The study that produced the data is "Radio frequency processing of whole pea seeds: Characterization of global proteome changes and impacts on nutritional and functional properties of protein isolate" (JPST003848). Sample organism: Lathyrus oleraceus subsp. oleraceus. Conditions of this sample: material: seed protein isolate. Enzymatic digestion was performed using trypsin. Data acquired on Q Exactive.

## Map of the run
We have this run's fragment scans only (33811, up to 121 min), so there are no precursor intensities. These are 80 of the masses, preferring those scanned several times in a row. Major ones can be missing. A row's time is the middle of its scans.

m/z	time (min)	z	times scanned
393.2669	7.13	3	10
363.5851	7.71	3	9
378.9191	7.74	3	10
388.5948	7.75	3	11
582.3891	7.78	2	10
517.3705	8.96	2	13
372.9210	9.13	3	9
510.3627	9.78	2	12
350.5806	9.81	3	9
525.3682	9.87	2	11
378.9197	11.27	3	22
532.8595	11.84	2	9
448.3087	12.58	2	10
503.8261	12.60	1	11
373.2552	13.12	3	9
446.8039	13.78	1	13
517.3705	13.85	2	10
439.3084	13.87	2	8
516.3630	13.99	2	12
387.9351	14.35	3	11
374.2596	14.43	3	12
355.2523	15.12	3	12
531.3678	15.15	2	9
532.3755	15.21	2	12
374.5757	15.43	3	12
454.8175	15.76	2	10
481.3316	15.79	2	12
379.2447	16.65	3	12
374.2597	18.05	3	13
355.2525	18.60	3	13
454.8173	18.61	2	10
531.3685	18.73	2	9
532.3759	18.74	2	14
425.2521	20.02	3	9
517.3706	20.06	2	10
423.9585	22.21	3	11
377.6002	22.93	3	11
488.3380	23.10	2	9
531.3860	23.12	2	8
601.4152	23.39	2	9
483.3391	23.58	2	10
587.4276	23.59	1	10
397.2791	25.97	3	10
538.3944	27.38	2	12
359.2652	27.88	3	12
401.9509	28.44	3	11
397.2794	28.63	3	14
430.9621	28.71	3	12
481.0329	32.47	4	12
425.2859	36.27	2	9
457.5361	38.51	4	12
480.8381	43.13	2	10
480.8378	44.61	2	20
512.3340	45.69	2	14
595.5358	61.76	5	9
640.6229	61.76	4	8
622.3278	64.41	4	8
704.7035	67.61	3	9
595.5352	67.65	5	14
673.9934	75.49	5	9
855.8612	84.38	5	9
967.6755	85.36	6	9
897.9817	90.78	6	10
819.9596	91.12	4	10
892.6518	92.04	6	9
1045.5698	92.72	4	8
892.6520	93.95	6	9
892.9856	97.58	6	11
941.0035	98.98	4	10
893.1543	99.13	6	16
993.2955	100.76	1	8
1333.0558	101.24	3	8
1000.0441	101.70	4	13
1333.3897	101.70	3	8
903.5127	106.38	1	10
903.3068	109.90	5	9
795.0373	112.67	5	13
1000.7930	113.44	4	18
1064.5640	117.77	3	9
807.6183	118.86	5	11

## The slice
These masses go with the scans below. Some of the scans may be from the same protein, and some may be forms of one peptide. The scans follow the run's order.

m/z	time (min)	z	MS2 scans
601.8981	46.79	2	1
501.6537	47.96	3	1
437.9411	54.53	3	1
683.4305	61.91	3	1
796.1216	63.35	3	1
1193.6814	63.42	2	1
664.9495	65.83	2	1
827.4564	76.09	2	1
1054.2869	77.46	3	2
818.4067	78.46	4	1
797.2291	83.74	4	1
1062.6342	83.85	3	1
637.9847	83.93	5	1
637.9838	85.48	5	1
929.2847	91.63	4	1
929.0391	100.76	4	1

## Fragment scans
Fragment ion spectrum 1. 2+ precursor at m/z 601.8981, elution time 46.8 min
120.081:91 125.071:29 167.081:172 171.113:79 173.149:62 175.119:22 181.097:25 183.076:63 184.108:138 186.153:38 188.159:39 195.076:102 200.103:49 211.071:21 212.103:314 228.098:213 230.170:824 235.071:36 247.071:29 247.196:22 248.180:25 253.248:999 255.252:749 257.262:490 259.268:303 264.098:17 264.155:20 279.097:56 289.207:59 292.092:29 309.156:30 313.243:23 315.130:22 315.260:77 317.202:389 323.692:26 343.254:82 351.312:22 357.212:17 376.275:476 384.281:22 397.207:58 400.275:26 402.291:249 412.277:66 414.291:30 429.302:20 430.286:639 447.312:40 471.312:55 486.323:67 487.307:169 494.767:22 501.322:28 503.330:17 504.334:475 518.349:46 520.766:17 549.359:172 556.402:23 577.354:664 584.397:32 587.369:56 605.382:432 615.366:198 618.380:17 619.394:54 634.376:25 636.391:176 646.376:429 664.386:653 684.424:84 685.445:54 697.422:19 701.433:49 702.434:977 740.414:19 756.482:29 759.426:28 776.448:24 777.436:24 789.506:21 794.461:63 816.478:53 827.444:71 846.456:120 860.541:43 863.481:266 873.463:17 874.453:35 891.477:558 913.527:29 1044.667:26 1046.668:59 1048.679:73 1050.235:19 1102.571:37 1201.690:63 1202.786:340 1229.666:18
Rank 1: [+229.1629]-IAGITAAK[+229.1629]
Reliability: very likely, 90%
Fragment matches: 230.170 (tag ion) | 430.286 (y2-17) | 376.275 (y1) | 1202.786 (p) | 343.254 (b1) | 315.260 (a1) | 471.312 (b3) | 619.394 (y4) | 685.445 (b5) | 518.349 (y3) | 860.541 (y7) | 447.312 (y2) | 584.397 (b4) | 414.291 (b2) | 756.482 (b6) | 501.322 (y3-17) | 556.402 (a4) | 789.506 (y6) | 429.302 (y2-18)

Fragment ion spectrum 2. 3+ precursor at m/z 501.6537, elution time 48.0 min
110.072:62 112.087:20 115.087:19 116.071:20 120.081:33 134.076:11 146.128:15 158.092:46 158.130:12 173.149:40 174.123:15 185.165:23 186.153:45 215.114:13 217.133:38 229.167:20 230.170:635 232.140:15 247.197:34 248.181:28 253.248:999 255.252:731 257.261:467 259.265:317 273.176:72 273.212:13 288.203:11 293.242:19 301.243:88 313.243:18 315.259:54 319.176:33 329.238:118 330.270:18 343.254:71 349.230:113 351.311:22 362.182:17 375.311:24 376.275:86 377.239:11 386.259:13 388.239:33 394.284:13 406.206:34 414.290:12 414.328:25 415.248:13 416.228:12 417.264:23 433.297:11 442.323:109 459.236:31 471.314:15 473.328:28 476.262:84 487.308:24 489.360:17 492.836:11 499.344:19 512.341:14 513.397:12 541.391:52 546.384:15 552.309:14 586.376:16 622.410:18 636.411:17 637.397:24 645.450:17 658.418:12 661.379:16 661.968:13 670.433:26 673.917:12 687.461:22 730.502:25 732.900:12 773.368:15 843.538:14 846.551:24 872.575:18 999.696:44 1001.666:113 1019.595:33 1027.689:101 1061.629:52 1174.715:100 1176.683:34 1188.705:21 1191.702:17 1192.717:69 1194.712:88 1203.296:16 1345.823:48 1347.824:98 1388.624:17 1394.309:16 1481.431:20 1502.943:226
Rank 1: [+229.1629]-VIVEK[+229.1629]PFGR
Reliability: very likely, 90%
Fragment matches: 230.170 (tag ion) | 1502.943 (p) | 329.238 (b1) | 442.323 (b2) | 1027.689 (b5) | 1174.715 (y8) | 301.243 (a1) | 476.262 (y4) | 541.391 (b3) | 1061.629 (y7) | 158.092 (y1-17) | 999.696 (a5) | 120.081 (immonium F) | 459.236 (y4-17) | 670.433 (b4) | 414.328 (a2) | 417.264 (y5^2+) | 112.087 (immonium R-17) | 362.182 (y3-17) | 636.411 (b7^2+) | 232.140 (y2) | 215.114 (y2-17) | 513.397 (a3)

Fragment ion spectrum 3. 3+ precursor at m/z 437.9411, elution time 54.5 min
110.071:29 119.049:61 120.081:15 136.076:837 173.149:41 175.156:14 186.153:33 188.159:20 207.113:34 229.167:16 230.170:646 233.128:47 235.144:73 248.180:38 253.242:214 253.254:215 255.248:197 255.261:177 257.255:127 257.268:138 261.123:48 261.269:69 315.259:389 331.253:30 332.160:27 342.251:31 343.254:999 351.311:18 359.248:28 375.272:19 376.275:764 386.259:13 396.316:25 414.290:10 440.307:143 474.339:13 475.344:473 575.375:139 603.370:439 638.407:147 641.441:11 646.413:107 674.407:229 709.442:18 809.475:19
Rank 1: [+229.1629]-IPYAYVK[+229.1629]
Reliability: near certain, 99%
Fragment matches: 343.254 (b1) | 136.076 (immonium Y) | 376.275 (y1) | 230.170 (tag ion) | 475.344 (y2) | 603.370 (b3) | 315.259 (a1) | 674.407 (b4) | 638.407 (y3) | 440.307 (b2) | 575.375 (a3) | 646.413 (a4) | 261.123 (int. PY) | 233.128 (int. PY-28) | 359.248 (y1-17) | 332.160 (int. PYA) | 709.442 (y4)

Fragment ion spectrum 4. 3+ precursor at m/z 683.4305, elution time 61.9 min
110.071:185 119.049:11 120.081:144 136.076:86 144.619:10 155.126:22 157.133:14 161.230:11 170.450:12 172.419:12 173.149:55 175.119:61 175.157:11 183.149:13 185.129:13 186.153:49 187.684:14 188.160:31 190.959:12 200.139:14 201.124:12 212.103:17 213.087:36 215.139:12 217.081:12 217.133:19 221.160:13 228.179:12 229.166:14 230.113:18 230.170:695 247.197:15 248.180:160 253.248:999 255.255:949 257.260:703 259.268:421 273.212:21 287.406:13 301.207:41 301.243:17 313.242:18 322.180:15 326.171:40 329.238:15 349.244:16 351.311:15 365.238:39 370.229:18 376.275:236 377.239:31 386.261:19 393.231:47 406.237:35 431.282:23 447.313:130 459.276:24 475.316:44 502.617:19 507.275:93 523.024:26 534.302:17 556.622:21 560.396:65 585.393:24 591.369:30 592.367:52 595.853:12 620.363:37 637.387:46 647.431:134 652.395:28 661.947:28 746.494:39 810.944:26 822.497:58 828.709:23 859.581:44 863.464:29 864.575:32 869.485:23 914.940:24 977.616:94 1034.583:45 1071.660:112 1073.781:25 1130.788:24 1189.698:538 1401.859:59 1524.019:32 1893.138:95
Rank 1: [+229.1629]-YNIK[+229.1629]PDLVSLAK[+229.1629]
Reliability: near certain, 99%
Fragment matches: 230.170 (tag ion) | 1189.698 (b6) | 376.275 (y1) | 647.431 (y4) | 447.313 (y2) | 1071.660 (y8) | 977.616 (b4) | 507.275 (b2) | 136.076 (immonium Y) | 560.396 (y3) | 1401.859 (b8) | 592.367 (a3) | 393.231 (b1) | 859.581 (y6) | 326.171 (int. PDL) | 365.238 (a1) | 746.494 (y5) | 620.363 (b3) | 585.393 (int. NIK[+229.1629])

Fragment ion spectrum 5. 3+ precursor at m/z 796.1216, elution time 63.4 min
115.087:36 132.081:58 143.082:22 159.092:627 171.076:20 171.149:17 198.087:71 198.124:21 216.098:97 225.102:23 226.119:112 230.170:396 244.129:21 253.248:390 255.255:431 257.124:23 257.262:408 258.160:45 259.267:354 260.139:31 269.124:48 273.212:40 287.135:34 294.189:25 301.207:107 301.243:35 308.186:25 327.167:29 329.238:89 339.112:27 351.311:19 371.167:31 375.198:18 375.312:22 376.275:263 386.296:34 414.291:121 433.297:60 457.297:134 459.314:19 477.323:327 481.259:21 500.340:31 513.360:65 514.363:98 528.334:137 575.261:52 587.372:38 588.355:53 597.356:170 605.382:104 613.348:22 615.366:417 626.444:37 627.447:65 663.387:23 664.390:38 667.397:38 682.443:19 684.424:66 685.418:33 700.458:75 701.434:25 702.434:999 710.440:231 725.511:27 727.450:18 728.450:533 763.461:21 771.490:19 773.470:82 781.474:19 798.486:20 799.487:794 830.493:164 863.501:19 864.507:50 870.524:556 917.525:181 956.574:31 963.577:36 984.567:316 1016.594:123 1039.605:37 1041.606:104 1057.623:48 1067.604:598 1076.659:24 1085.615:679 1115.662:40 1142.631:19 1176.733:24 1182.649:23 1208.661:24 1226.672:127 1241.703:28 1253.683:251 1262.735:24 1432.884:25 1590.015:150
Rank 1: [+229.1629]-VQASIAANTWVVSGAPQTK[+229.1629]
Reliability: near certain, 99%
Fragment matches: 702.434 (y4) | 799.487 (b6) | 1085.615 (b9) | 159.092 (immonium W) | 1067.604 (b9-18) | 870.524 (b7) | 728.450 (b5) | 615.366 (b4) | 230.170 (tag ion) | 477.323 (y2) | 984.567 (b8) | 376.275 (y1) | 1253.683 (b10-18) | 710.440 (b5-18) | 917.525 (y7) | 597.356 (b4-18) | 830.493 (y6) | 528.334 (b3) | 457.297 (b2) | 1016.594 (y8) | 226.119 (int. PQ) | 605.382 (y3) | 216.098 (int. NT) | 329.238 (b1) | 773.470 (y5) | 700.458 (a5) | 198.087 (int. NT-18) | 684.424 (y4-18) | 588.355 (y3-17) | 269.124 (int. QAS-18) | 1057.623 (a9) | 1115.662 (y9) | 587.372 (y3-18) | 115.087 (int. AA-28) | 301.243 (a1) | 287.135 (int. QAS) | 956.574 (a8) | 500.340 (a3) | 327.167 (int. PQT) | 294.189 (y3-18^2+) | 257.124 (int. AAN) | 143.082 (int. AA) | 244.129 (int. VSG) | 198.124 (int. PQ-28) | 771.490 (a6) | 781.474 (b6-18) | 459.314 (y2-18)

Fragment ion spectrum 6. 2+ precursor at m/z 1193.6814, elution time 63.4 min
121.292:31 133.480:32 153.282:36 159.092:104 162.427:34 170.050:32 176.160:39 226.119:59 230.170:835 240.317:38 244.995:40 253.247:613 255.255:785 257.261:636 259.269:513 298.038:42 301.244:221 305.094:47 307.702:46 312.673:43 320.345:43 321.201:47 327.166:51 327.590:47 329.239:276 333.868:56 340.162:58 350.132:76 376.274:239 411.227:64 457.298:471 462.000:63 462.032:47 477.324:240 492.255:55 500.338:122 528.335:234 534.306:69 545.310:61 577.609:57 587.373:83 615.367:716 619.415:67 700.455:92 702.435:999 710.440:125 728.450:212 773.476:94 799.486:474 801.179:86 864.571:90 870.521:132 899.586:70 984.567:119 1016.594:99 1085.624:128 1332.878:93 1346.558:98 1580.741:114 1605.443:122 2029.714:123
Same neutral mass as scan 5, at another charge and at about the same time. Recurring here: that scan's b7, b8, b9, y1, y2, y4, y5 and y8.
Rank 1: [+229.1629]-VQASIAANTWVVSGAPQTK[+229.1629]
Reliability: near certain, 99%
Fragment matches: 702.435 (y4) | 230.170 (tag ion) | 615.367 (b4) | 799.486 (b6) | 457.298 (b2) | 329.239 (b1) | 477.324 (y2) | 376.274 (y1) | 528.335 (b3) | 301.244 (a1) | 728.450 (b5) | 870.521 (b7) | 1085.624 (b9) | 710.440 (b5-18) | 500.338 (a3) | 984.567 (b8) | 159.092 (immonium W) | 1016.594 (y8) | 773.476 (y5) | 700.455 (a5) | 587.373 (y3-18) | 226.119 (int. PQ) | 327.166 (int. PQT)

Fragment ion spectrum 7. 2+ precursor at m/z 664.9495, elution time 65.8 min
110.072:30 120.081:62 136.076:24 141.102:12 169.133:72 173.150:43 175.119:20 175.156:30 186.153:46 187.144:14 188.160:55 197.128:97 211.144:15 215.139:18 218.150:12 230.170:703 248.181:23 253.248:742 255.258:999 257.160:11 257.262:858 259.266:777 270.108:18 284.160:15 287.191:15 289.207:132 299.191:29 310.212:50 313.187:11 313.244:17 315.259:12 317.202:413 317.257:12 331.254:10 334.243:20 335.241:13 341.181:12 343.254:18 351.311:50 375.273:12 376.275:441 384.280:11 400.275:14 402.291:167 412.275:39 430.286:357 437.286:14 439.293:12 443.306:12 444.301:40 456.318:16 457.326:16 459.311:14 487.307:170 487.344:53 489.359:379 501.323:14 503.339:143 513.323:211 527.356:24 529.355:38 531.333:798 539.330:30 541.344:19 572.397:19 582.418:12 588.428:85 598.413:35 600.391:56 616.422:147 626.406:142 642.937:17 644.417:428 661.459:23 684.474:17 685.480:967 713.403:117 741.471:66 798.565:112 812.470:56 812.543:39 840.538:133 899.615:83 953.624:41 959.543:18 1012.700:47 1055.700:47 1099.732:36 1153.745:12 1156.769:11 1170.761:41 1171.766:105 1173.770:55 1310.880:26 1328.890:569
Rank 1: [+229.1629]-SITLPVLK[+229.1629]
Reliability: likely, 75%
Fragment matches: 685.480 (y4) | 531.333 (b3) | 230.170 (tag ion) | 1328.890 (p) | 376.275 (y1) | 644.417 (b4) | 317.202 (b1) | 489.359 (y2) | 430.286 (b2) | 513.323 (b3-18) | 402.291 (a2) | 616.422 (a4) | 503.339 (a3) | 626.406 (b4-18) | 840.538 (b6) | 289.207 (a1) | 798.565 (y5) | 197.128 (int. PV) | 588.428 (y3) | 899.615 (y6) | 169.133 (int. PV-28) | 741.471 (b5) | 310.212 (int. LPV) | 1012.700 (y7) | 953.624 (b7) | 412.275 (b2-18) | 812.543 (a6) | 215.139 (int. IT) | 211.144 (int. LP) | 187.144 (int. IT-28)

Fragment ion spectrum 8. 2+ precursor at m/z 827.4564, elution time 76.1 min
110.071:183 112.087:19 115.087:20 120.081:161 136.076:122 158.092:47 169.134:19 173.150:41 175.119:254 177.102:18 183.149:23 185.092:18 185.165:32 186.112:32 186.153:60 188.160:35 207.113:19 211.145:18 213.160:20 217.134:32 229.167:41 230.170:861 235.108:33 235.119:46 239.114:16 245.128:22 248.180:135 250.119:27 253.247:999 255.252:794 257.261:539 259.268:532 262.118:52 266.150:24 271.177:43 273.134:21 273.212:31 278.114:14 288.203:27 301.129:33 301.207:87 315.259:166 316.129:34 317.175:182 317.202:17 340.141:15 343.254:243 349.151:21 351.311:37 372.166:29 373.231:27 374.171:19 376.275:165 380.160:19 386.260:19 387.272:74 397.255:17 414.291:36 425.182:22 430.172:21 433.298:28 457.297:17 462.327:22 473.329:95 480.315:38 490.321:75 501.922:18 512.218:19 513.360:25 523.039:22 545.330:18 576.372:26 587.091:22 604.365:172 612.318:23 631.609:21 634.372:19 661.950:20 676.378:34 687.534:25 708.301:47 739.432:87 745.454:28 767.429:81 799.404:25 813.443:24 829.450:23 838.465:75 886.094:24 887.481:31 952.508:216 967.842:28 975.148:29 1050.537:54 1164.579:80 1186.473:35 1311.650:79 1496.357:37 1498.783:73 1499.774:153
Rank 1: [+229.1629]-LFNYANWEVLR
Reliability: near certain, 99%
Fragment matches: 230.170 (tag ion) | 175.119 (y1) | 343.254 (b1) | 952.508 (b6) | 604.365 (b3) | 315.259 (a1) | 120.081 (immonium F) | 136.076 (immonium Y) | 739.432 (a4) | 767.429 (b4) | 1164.579 (y9) | 1311.650 (y10) | 838.465 (b5) | 490.321 (b2) | 387.272 (y3) | 1050.537 (y8) | 158.092 (y1-17) | 271.177 (y2-17) | 887.481 (y7) | 372.166 (int. ANW) | 288.203 (y2) | 576.372 (a3) | 799.404 (y6-17) | 462.327 (a2) | 425.182 (int. FNY) | 349.151 (int. NYA) | 430.172 (int. NWE) | 112.087 (immonium R-17)

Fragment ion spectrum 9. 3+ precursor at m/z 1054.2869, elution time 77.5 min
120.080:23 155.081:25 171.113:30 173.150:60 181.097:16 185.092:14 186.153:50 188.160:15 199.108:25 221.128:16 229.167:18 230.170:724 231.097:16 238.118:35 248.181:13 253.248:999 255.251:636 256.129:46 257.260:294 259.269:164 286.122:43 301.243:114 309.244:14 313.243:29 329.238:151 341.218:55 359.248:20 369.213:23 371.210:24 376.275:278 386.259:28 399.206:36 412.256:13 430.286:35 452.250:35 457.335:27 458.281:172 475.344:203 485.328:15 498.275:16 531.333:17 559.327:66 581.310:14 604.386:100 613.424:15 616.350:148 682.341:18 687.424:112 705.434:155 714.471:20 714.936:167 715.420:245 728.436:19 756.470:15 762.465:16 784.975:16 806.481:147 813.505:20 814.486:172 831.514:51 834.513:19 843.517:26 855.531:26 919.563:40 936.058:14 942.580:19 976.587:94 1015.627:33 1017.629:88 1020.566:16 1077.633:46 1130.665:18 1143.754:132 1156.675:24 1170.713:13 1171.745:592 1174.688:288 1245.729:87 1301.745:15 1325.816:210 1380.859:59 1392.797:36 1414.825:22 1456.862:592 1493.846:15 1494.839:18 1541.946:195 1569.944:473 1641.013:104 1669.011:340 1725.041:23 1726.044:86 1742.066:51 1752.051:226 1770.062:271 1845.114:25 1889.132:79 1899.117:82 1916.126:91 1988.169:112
Rank 1: [+229.1629]-VETGVIK[+229.1629]PGMVATFAPTGLQTEVK[+229.1629]
Reliability: likely, 75%
Fragment matches: 230.170 (tag ion) | 1569.944 (b11) | 376.275 (y1) | 715.420 (b5) | 475.344 (y2) | 1541.946 (a11) | 458.281 (b2) | 705.434 (y4) | 329.238 (b1) | 616.350 (b4) | 301.243 (a1) | 687.424 (y4-18) | 604.386 (y3) | 559.327 (b3) | 256.129 (int. PTG) | 286.122 (int. PGM) | 430.286 (a2) | 238.118 (int. PTG-18) | 457.335 (y2-18) | 120.080 (immonium F) | 369.213 (int. PTGL) | 359.248 (y1-17) | 531.333 (a3) | 1301.745 (y21^2+)

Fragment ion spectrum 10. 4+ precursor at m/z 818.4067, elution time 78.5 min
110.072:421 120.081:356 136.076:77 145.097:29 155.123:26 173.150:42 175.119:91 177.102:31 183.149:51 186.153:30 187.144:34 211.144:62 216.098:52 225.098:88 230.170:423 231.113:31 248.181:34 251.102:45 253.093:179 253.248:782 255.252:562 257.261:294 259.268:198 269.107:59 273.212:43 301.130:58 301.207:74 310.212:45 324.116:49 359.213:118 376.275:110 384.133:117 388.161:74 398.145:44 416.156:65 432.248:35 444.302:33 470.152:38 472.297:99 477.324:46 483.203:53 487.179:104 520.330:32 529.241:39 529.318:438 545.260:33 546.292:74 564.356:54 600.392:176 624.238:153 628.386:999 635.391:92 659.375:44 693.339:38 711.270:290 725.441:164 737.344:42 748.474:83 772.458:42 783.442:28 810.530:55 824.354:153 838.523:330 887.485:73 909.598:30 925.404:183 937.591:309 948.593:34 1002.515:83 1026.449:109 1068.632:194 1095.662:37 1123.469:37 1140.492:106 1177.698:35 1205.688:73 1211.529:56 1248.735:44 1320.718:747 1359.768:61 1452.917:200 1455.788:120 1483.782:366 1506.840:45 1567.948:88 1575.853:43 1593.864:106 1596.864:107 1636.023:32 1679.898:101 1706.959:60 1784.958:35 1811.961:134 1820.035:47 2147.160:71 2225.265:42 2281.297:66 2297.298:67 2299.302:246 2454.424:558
Rank 1: [+229.1629]-ELGVPIVMHDYLTGGFTANTTLSHYC[+45.9877]R
Reliability: very likely, 90%
Fragment matches: 628.386 (b4) | 1320.718 (b10) | 529.318 (b3) | 230.170 (tag ion) | 110.072 (immonium H) | 1483.782 (b11) | 120.081 (immonium F) | 838.523 (b6) | 937.591 (b7) | 711.270 (y5) | 1068.632 (b8) | 925.404 (y7) | 253.093 (int. HD) | 600.392 (a4) | 725.441 (b5) | 624.238 (y4) | 824.354 (y6) | 1811.961 (b15) | 1455.788 (a11) | 359.213 (b1) | 384.133 (int. MHD) | 1026.449 (y8) | 1596.864 (b12) | 1140.492 (y9) | 487.179 (y3) | 1679.898 (b13-18) | 472.297 (b2) | 175.119 (y1) | 225.098 (int. SH) | 136.076 (immonium Y) | 388.161 (int. SHY) | 1205.688 (b9) | 416.156 (int. HDY) | 211.144 (int. PI) | 269.107 (int. MH) | 301.130 (int. HY) | 1211.529 (y10) | 810.530 (a6) | 483.203 (int. VMHD) | 216.098 (int. NT) | 183.149 (int. PI-28) | 324.116 (y2) | 310.212 (int. VPI) | 529.241 (int. HDYL) | 470.152 (y3-17) | 693.339 (int. PIVMHD) | 1123.469 (y9-17) | 1177.698 (a9) | 444.302 (a2) | 909.598 (a7)

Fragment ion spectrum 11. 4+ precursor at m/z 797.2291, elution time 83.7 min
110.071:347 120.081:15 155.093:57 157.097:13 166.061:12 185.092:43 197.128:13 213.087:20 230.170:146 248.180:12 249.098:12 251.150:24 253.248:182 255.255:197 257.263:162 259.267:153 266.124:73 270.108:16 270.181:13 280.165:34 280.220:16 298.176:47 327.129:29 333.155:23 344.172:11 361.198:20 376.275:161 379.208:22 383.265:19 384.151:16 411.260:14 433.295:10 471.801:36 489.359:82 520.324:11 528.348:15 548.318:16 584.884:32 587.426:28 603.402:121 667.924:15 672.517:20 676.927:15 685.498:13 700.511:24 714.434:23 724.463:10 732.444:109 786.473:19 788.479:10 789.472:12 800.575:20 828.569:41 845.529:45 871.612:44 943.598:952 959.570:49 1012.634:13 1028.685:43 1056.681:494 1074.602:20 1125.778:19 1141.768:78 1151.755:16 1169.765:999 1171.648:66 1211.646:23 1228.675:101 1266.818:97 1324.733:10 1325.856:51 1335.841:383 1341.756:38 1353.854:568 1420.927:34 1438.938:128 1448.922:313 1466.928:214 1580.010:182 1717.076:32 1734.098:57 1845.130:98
Rank 1: [+229.1629]-K[+229.1629]LQDILPSIIHQLGPDNLENLK[+229.1629]
Reliability: near certain, 99%
Fragment matches: 1169.765 (b6) | 943.598 (b4) | 1353.854 (b8) | 1056.681 (b5) | 1335.841 (b8-18) | 110.071 (immonium H) | 1448.922 (b9-18) | 1466.928 (b9) | 1580.010 (b10) | 376.275 (y1) | 230.170 (tag ion) | 1438.938 (a9) | 603.402 (y3) | 732.444 (y4) | 1228.675 (y9) | 1845.130 (b12) | 1266.818 (b7) | 489.359 (y2) | 1141.768 (a6) | 266.124 (int. HQ) | 1171.648 (y8) | 1325.856 (a8) | 959.570 (y6) | 298.176 (int. LPS) | 845.529 (y5) | 1028.685 (a5) | 185.092 (int. PS) | 828.569 (b3) | 1341.756 (y10) | 280.165 (int. LPS-18) | 1717.076 (b11) | 327.129 (int. PDN) | 587.426 (b1) | 700.511 (b2) | 251.150 (int. IH) | 1211.646 (y9-17) | 714.434 (y4-18) | 379.208 (int. IHQ) | 672.517 (a2) | 213.087 (int. PD) | 800.575 (a3) | 1074.602 (y7) | 270.108 (int. GPD) | 384.151 (int. GPDN) | 548.318 (int. PSIIH) | 1151.755 (b6-18) | 411.260 (int. ILPS) | 157.097 (int. PS-28) | 1324.733 (y10-17)

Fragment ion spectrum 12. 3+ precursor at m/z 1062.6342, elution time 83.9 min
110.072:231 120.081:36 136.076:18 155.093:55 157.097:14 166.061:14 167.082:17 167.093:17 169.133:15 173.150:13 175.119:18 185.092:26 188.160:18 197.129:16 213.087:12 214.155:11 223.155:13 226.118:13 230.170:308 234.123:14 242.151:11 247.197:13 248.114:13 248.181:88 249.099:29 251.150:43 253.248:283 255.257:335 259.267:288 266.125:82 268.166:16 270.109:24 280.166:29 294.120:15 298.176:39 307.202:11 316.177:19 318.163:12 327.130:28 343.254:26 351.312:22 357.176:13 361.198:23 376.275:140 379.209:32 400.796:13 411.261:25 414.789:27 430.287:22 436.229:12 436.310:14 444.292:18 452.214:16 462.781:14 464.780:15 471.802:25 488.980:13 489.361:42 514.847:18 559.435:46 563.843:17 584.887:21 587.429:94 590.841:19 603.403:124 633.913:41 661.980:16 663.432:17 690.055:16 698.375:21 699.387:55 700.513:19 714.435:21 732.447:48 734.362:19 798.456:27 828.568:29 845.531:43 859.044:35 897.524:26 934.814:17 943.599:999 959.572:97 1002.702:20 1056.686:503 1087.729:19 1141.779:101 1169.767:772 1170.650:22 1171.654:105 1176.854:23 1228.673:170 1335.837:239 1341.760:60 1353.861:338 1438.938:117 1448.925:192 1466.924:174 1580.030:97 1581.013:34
The same neutral mass as scan 11, in a different charge state and at about the same time. Recurring here: that scan's y2, y3, y4, y5, y6, y8, y9 and y10.
Rank 1: [+229.1629]-K[+229.1629]LQDILPSIIHQLGPDNLENLK[+229.1629]
Reliability: near certain, 99%
Fragment matches: 943.599 (b4) | 1169.767 (b6) | 1056.686 (b5) | 1353.861 (b8) | 230.170 (tag ion) | 1335.837 (b8-18) | 110.072 (immonium H) | 1448.925 (b9-18) | 1466.924 (b9) | 1228.673 (y9) | 376.275 (y1) | 603.403 (y3) | 1438.938 (a9) | 1171.654 (y8) | 1141.779 (a6) | 959.572 (y6) | 1580.030 (b10) | 587.429 (b1) | 266.125 (int. HQ) | 1341.760 (y10) | 732.447 (y4) | 559.435 (a1) | 251.150 (int. IH) | 845.531 (y5) | 489.361 (y2) | 633.913 (b7^2+) | 298.176 (int. LPS) | 859.044 (b11^2+) | 379.209 (int. IHQ) | 828.568 (b3) | 280.166 (int. LPS-18) | 327.130 (int. PDN) | 414.789 (b3^2+) | 185.092 (int. PS) | 411.261 (int. ILPS) | 270.109 (int. GPD) | 714.435 (y4-18) | 700.513 (b2) | 167.082 (int. PS-18) | 268.166 (int. LGP) | 157.097 (int. PS-28) | 357.176 (int. LQD) | 223.155 (int. IH-28) | 213.087 (int. PD) | 436.229 (int. HQLG) | 242.151 (int. LQ) | 214.155 (int. LQ-28)

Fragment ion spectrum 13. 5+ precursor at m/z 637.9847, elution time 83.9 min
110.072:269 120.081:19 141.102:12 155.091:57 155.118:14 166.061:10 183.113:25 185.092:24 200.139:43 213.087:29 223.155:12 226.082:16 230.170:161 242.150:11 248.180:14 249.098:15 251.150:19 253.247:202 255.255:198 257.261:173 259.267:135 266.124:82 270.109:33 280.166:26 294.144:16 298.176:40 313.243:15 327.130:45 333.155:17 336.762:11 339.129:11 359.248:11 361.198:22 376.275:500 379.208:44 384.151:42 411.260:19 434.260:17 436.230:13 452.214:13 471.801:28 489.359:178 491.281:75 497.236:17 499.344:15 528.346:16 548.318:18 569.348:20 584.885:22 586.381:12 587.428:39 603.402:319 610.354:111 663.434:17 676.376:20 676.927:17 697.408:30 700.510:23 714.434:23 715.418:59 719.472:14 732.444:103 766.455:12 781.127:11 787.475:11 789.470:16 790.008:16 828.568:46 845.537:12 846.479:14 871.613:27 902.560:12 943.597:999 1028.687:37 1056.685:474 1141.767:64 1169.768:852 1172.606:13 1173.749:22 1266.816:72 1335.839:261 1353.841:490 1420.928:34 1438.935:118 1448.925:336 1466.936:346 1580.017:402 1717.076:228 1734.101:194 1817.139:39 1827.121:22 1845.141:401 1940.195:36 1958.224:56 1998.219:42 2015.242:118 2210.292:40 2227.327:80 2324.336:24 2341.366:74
Same neutral mass as scan 11, at another charge and at about the same time. Shared peaks include scan 11's b10, b11, b12, y1, y2, y3, y4 and y5.
Rank 1: [+229.1629]-K[+229.1629]LQDILPSIIHQLGPDNLENLK[+229.1629]
Reliability: near certain, 99%
Fragment matches: 943.597 (b4) | 1169.768 (b6) | 376.275 (y1) | 1353.841 (b8) | 1056.685 (b5) | 1580.017 (b10) | 1845.141 (b12) | 1466.936 (b9) | 1448.925 (b9-18) | 603.402 (y3) | 110.072 (immonium H) | 1335.839 (b8-18) | 1717.076 (b11) | 489.359 (y2) | 230.170 (tag ion) | 2015.242 (b14) | 1438.935 (a9) | 732.444 (y4) | 266.124 (int. HQ) | 2227.327 (b16) | 2341.366 (b17) | 1266.816 (b7) | 1141.767 (a6) | 715.418 (y4-17) | 1958.224 (b13) | 828.568 (b3) | 327.130 (int. PDN) | 379.208 (int. IHQ) | 1998.219 (b14-17) | 384.151 (int. GPDN) | 298.176 (int. LPS) | 2210.292 (b16-17) | 1817.139 (a12) | 587.428 (b1) | 1028.687 (a5) | 1940.195 (b13-18) | 270.109 (int. GPD) | 213.087 (int. PD) | 280.166 (int. LPS-18) | 2324.336 (b17-17) | 185.092 (int. PS) | 714.434 (y4-18) | 700.510 (b2) | 1827.121 (b12-18) | 676.376 (int. PSIIHQ) | 251.150 (int. IH) | 411.260 (int. ILPS) | 548.318 (int. PSIIH) | 436.230 (int. HQLG) | 586.381 (y3-17) | 223.155 (int. IH-28) | 845.537 (y5) | 781.127 (b17^3+) | 359.248 (y1-17) | 242.150 (int. LQ)

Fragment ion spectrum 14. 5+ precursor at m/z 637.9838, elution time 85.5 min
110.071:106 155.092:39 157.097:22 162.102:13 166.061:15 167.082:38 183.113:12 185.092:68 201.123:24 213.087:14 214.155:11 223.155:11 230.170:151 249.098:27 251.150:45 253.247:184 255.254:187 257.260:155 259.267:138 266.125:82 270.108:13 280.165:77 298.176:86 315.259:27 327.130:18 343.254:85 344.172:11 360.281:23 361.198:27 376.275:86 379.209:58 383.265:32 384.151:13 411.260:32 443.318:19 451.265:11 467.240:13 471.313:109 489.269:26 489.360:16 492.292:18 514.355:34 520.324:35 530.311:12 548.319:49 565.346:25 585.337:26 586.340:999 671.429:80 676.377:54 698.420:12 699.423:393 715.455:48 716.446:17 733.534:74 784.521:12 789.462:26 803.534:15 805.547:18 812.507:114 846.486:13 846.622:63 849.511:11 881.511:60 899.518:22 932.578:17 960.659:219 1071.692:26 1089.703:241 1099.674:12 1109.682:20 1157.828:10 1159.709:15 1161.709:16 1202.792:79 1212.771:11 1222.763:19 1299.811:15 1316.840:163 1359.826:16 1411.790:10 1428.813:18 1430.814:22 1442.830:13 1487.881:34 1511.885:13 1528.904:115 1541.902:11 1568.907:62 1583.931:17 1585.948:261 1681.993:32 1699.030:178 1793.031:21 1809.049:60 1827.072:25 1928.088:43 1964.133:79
Rank 1: [+229.1629]-LQDILPSIIHQLGPDNLENLK[+229.1629]K[+229.1629]
Reliability: near certain, 99%
Fragment matches: 586.340 (b3) | 699.423 (b4) | 1585.948 (y10) | 1089.703 (y5) | 960.659 (y4) | 1699.030 (y11) | 1316.840 (y7) | 230.170 (tag ion) | 1528.904 (y9) | 812.507 (b5) | 471.313 (b2) | 110.071 (immonium H) | 298.176 (int. LPS) | 376.275 (y1) | 343.254 (b1) | 266.125 (int. HQ) | 671.429 (a4) | 1202.792 (y6) | 1964.133 (y13) | 280.165 (int. LPS-18) | 733.534 (y2) | 185.092 (int. PS) | 846.622 (y3) | 1568.907 (y10-17) | 1809.049 (y12-18) | 379.209 (int. IHQ) | 676.377 (int. PSIIHQ) | 548.319 (int. PSIIH) | 251.150 (int. IH) | 167.082 (int. PS-18) | 1487.881 (b11) | 411.260 (int. ILPS) | 1681.993 (y11-17) | 315.259 (a1) | 1071.692 (y5-18) | 1827.072 (y12) | 201.123 (int. SI) | 157.097 (int. PS-28) | 1109.682 (b8) | 443.318 (a2) | 1222.763 (b9) | 492.292 (int. IIHQ) | 327.130 (int. PDN) | 1583.931 (b12-17) | 1359.826 (b10) | 1299.811 (y7-17) | 213.087 (int. PD) | 270.108 (int. GPD) | 1511.885 (y9-17) | 384.151 (int. GPDN) | 183.113 (int. SI-18) | 223.155 (int. IH-28) | 451.265 (int. SIIH)

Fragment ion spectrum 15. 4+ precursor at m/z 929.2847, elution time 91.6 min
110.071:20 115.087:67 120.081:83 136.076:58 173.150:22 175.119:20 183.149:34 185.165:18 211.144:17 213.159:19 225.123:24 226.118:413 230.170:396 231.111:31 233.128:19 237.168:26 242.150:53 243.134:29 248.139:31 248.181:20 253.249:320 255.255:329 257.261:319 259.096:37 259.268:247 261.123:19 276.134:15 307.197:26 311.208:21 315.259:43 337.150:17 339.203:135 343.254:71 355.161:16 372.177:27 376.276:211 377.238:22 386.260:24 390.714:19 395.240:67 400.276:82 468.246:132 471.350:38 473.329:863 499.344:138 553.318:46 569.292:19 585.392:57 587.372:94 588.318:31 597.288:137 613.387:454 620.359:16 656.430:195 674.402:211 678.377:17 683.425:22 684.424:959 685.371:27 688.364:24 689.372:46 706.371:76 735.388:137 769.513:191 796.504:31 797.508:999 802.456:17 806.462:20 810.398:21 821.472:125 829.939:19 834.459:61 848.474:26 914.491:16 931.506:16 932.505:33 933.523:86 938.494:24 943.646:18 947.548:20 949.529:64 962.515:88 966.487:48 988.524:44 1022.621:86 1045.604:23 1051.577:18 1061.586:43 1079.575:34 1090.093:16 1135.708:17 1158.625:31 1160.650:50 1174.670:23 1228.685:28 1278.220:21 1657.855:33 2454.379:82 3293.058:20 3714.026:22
Rank 1: [+229.1629]-IGVNAIPQIEEVNIFK[+229.1629]DDVVIQFSNPK[+229.1629]
Reliability: near certain, 99%
Fragment matches: 797.508 (b6) | 684.424 (b5) | 473.329 (y2) | 613.387 (b4) | 226.118 (int. PQ) | 230.170 (tag ion) | 376.276 (y1) | 674.402 (y4) | 656.430 (a5) | 769.513 (a6) | 499.344 (b3) | 597.288 (int. PQIEE) | 735.388 (int. FK[+229.1629]DD) | 339.203 (int. IPQ) | 468.246 (int. PQIE) | 821.472 (y5) | 587.372 (y3) | 1022.621 (b8) | 120.081 (immonium F) | 400.276 (b2) | 2454.379 (b18) | 343.254 (b1) | 949.529 (y6) | 585.392 (a4) | 242.150 (int. QI) | 315.259 (a1) | 471.350 (a3) | 183.149 (int. IP-28) | 932.505 (y6-17) | 248.139 (int. QF-28) | 588.318 (int. K[+229.1629]DD) | 243.134 (int. IE) | 372.177 (int. IEE) | 237.168 (y2^2+) | 225.123 (int. IE-18) | 213.159 (int. VI) | 185.165 (int. VI-28) | 211.144 (int. IP) | 1135.708 (b9) | 620.359 (int. FK[+229.1629]D) | 276.134 (int. QF)

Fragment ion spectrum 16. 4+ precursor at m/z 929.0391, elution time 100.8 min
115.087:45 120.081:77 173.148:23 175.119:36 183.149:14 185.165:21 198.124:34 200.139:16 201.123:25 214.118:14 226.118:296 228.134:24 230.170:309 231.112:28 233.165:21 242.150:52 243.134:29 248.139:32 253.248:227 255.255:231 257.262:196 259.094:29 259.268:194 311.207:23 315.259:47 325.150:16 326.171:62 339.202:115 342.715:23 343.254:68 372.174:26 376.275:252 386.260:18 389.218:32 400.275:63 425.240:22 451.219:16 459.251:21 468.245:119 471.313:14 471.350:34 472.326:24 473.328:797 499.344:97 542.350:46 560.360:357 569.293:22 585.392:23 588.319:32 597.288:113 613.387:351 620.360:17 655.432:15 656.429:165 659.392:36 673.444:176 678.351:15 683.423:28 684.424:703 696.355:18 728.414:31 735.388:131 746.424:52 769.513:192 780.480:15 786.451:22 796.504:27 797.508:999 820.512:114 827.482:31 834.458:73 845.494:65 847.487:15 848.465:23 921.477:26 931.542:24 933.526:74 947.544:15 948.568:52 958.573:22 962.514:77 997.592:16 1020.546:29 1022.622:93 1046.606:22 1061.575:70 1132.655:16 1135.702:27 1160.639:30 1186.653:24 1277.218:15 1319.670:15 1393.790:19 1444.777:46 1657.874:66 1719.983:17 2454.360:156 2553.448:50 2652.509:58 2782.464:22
Rank 1: [+229.1629]-IGVNAIPQIEEVNIFK[+229.1629]DDVVIQFLSPK[+229.1629]
Reliability: near certain, 99%
Fragment matches: 797.508 (b6) | 473.328 (y2) | 684.424 (b5) | 560.360 (y3) | 613.387 (b4) | 230.170 (tag ion) | 226.118 (int. PQ) | 376.275 (y1) | 769.513 (a6) | 673.444 (y4) | 656.429 (a5) | 2454.360 (b18) | 735.388 (int. FK[+229.1629]DD) | 468.245 (int. PQIE) | 339.202 (int. IPQ) | 820.512 (y5) | 597.288 (int. PQIEE) | 499.344 (b3) | 1022.622 (b8) | 120.081 (immonium F) | 343.254 (b1) | 400.275 (b2) | 2652.509 (b20) | 242.150 (int. QI) | 948.568 (y6) | 2553.448 (b19) | 315.259 (a1) | 542.350 (y3-18) | 471.350 (a3) | 198.124 (int. PQ-28) | 588.319 (int. K[+229.1629]DD) | 389.218 (int. IQF) | 243.134 (int. IE) | 259.094 (int. EE) | 1135.702 (b9) | 372.174 (int. IEE) | 201.123 (int. LS) | 228.134 (int. NI) | 931.542 (y6-17) | 585.392 (a4) | 1393.790 (b11) | 696.355 (int. PQIEEV) | 1719.983 (b14) | 620.360 (int. FK[+229.1629]D) | 200.139 (int. NI-28) | 997.592 (y13^2+) | 655.432 (y4-18) | 780.480 (b6-17) | 1277.218 (b19^2+) | 214.118 (int. VN)

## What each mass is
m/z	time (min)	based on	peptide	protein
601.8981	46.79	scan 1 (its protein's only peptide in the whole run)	[+229.1629]-IAGITAAK[+229.1629]	cyclic pyranopterin monophosphate synthase (A0A9D5ADM7) (rests on one peptide)
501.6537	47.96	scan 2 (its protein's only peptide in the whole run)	[+229.1629]-VIVEK[+229.1629]PFGR	Glucose-6-phosphate 1-dehydrogenase (A0A9D4Y6P6) (rests on one peptide)
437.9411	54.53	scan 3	[+229.1629]-IPYAYVK[+229.1629]	rbcL
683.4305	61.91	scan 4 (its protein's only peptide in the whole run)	[+229.1629]-YNIK[+229.1629]PDLVSLAK[+229.1629]	Gamma aminobutyrate transaminase 1 (A0A9D4VT89) (rests on one peptide)
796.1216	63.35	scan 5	[+229.1629]-VQASIAANTWVVSGAPQTK[+229.1629]	Nascent polypeptide-associated complex subunit beta (A0A9D4ZXR2)
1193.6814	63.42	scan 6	[+229.1629]-VQASIAANTWVVSGAPQTK[+229.1629]	Nascent polypeptide-associated complex subunit beta (A0A9D4ZXR2)
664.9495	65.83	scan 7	[+229.1629]-SITLPVLK[+229.1629] (uncertain)	-
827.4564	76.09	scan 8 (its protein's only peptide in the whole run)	[+229.1629]-LFNYANWEVLR	1,4-alpha-glucan-branching enzyme 1, chloroplastic/amyloplastic (A0A9D4WIV8) (rests on one peptide)
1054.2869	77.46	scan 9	[+229.1629]-VETGVIK[+229.1629]PGMVATFAPTGLQTEVK[+229.1629] (uncertain)	-
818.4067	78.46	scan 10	[+229.1629]-ELGVPIVMHDYLTGGFTANTTLSHYC[+45.9877]R	rbcL
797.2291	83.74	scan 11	[+229.1629]-K[+229.1629]LQDILPSIIHQLGPDNLENLK[+229.1629]	Nascent polypeptide-associated complex subunit beta (A0A9D4ZXR2)
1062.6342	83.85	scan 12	[+229.1629]-K[+229.1629]LQDILPSIIHQLGPDNLENLK[+229.1629]	Nascent polypeptide-associated complex subunit beta (A0A9D4ZXR2)
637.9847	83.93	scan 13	[+229.1629]-K[+229.1629]LQDILPSIIHQLGPDNLENLK[+229.1629]	Nascent polypeptide-associated complex subunit beta (A0A9D4ZXR2)
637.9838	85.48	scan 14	[+229.1629]-LQDILPSIIHQLGPDNLENLK[+229.1629]K[+229.1629]	Nascent polypeptide-associated complex subunit beta (A0A9D4ZXR2)
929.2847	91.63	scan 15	[+229.1629]-IGVNAIPQIEEVNIFK[+229.1629]DDVVIQFSNPK[+229.1629]	Nascent polypeptide-associated complex subunit beta (A0A9D4ZXR2)
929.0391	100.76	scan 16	[+229.1629]-IGVNAIPQIEEVNIFK[+229.1629]DDVVIQFLSPK[+229.1629]	a variant or close relative of Nascent polypeptide-associated complex subunit beta (A0A9D4ZXR2)

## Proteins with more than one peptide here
- Scans 3 and 10: 2 peptides of Ribulose bisphosphate carboxylase large chain (rbcL, P04717). These scans cover residues 140-146 and 259-285 of its 475 residues.
- Scans 5, 6, 11, 12, 13, 14, 15 and 16: 5 peptides of Nascent polypeptide-associated complex subunit beta (KIW84_074232, A0A9D4ZXR2) or of its close relatives.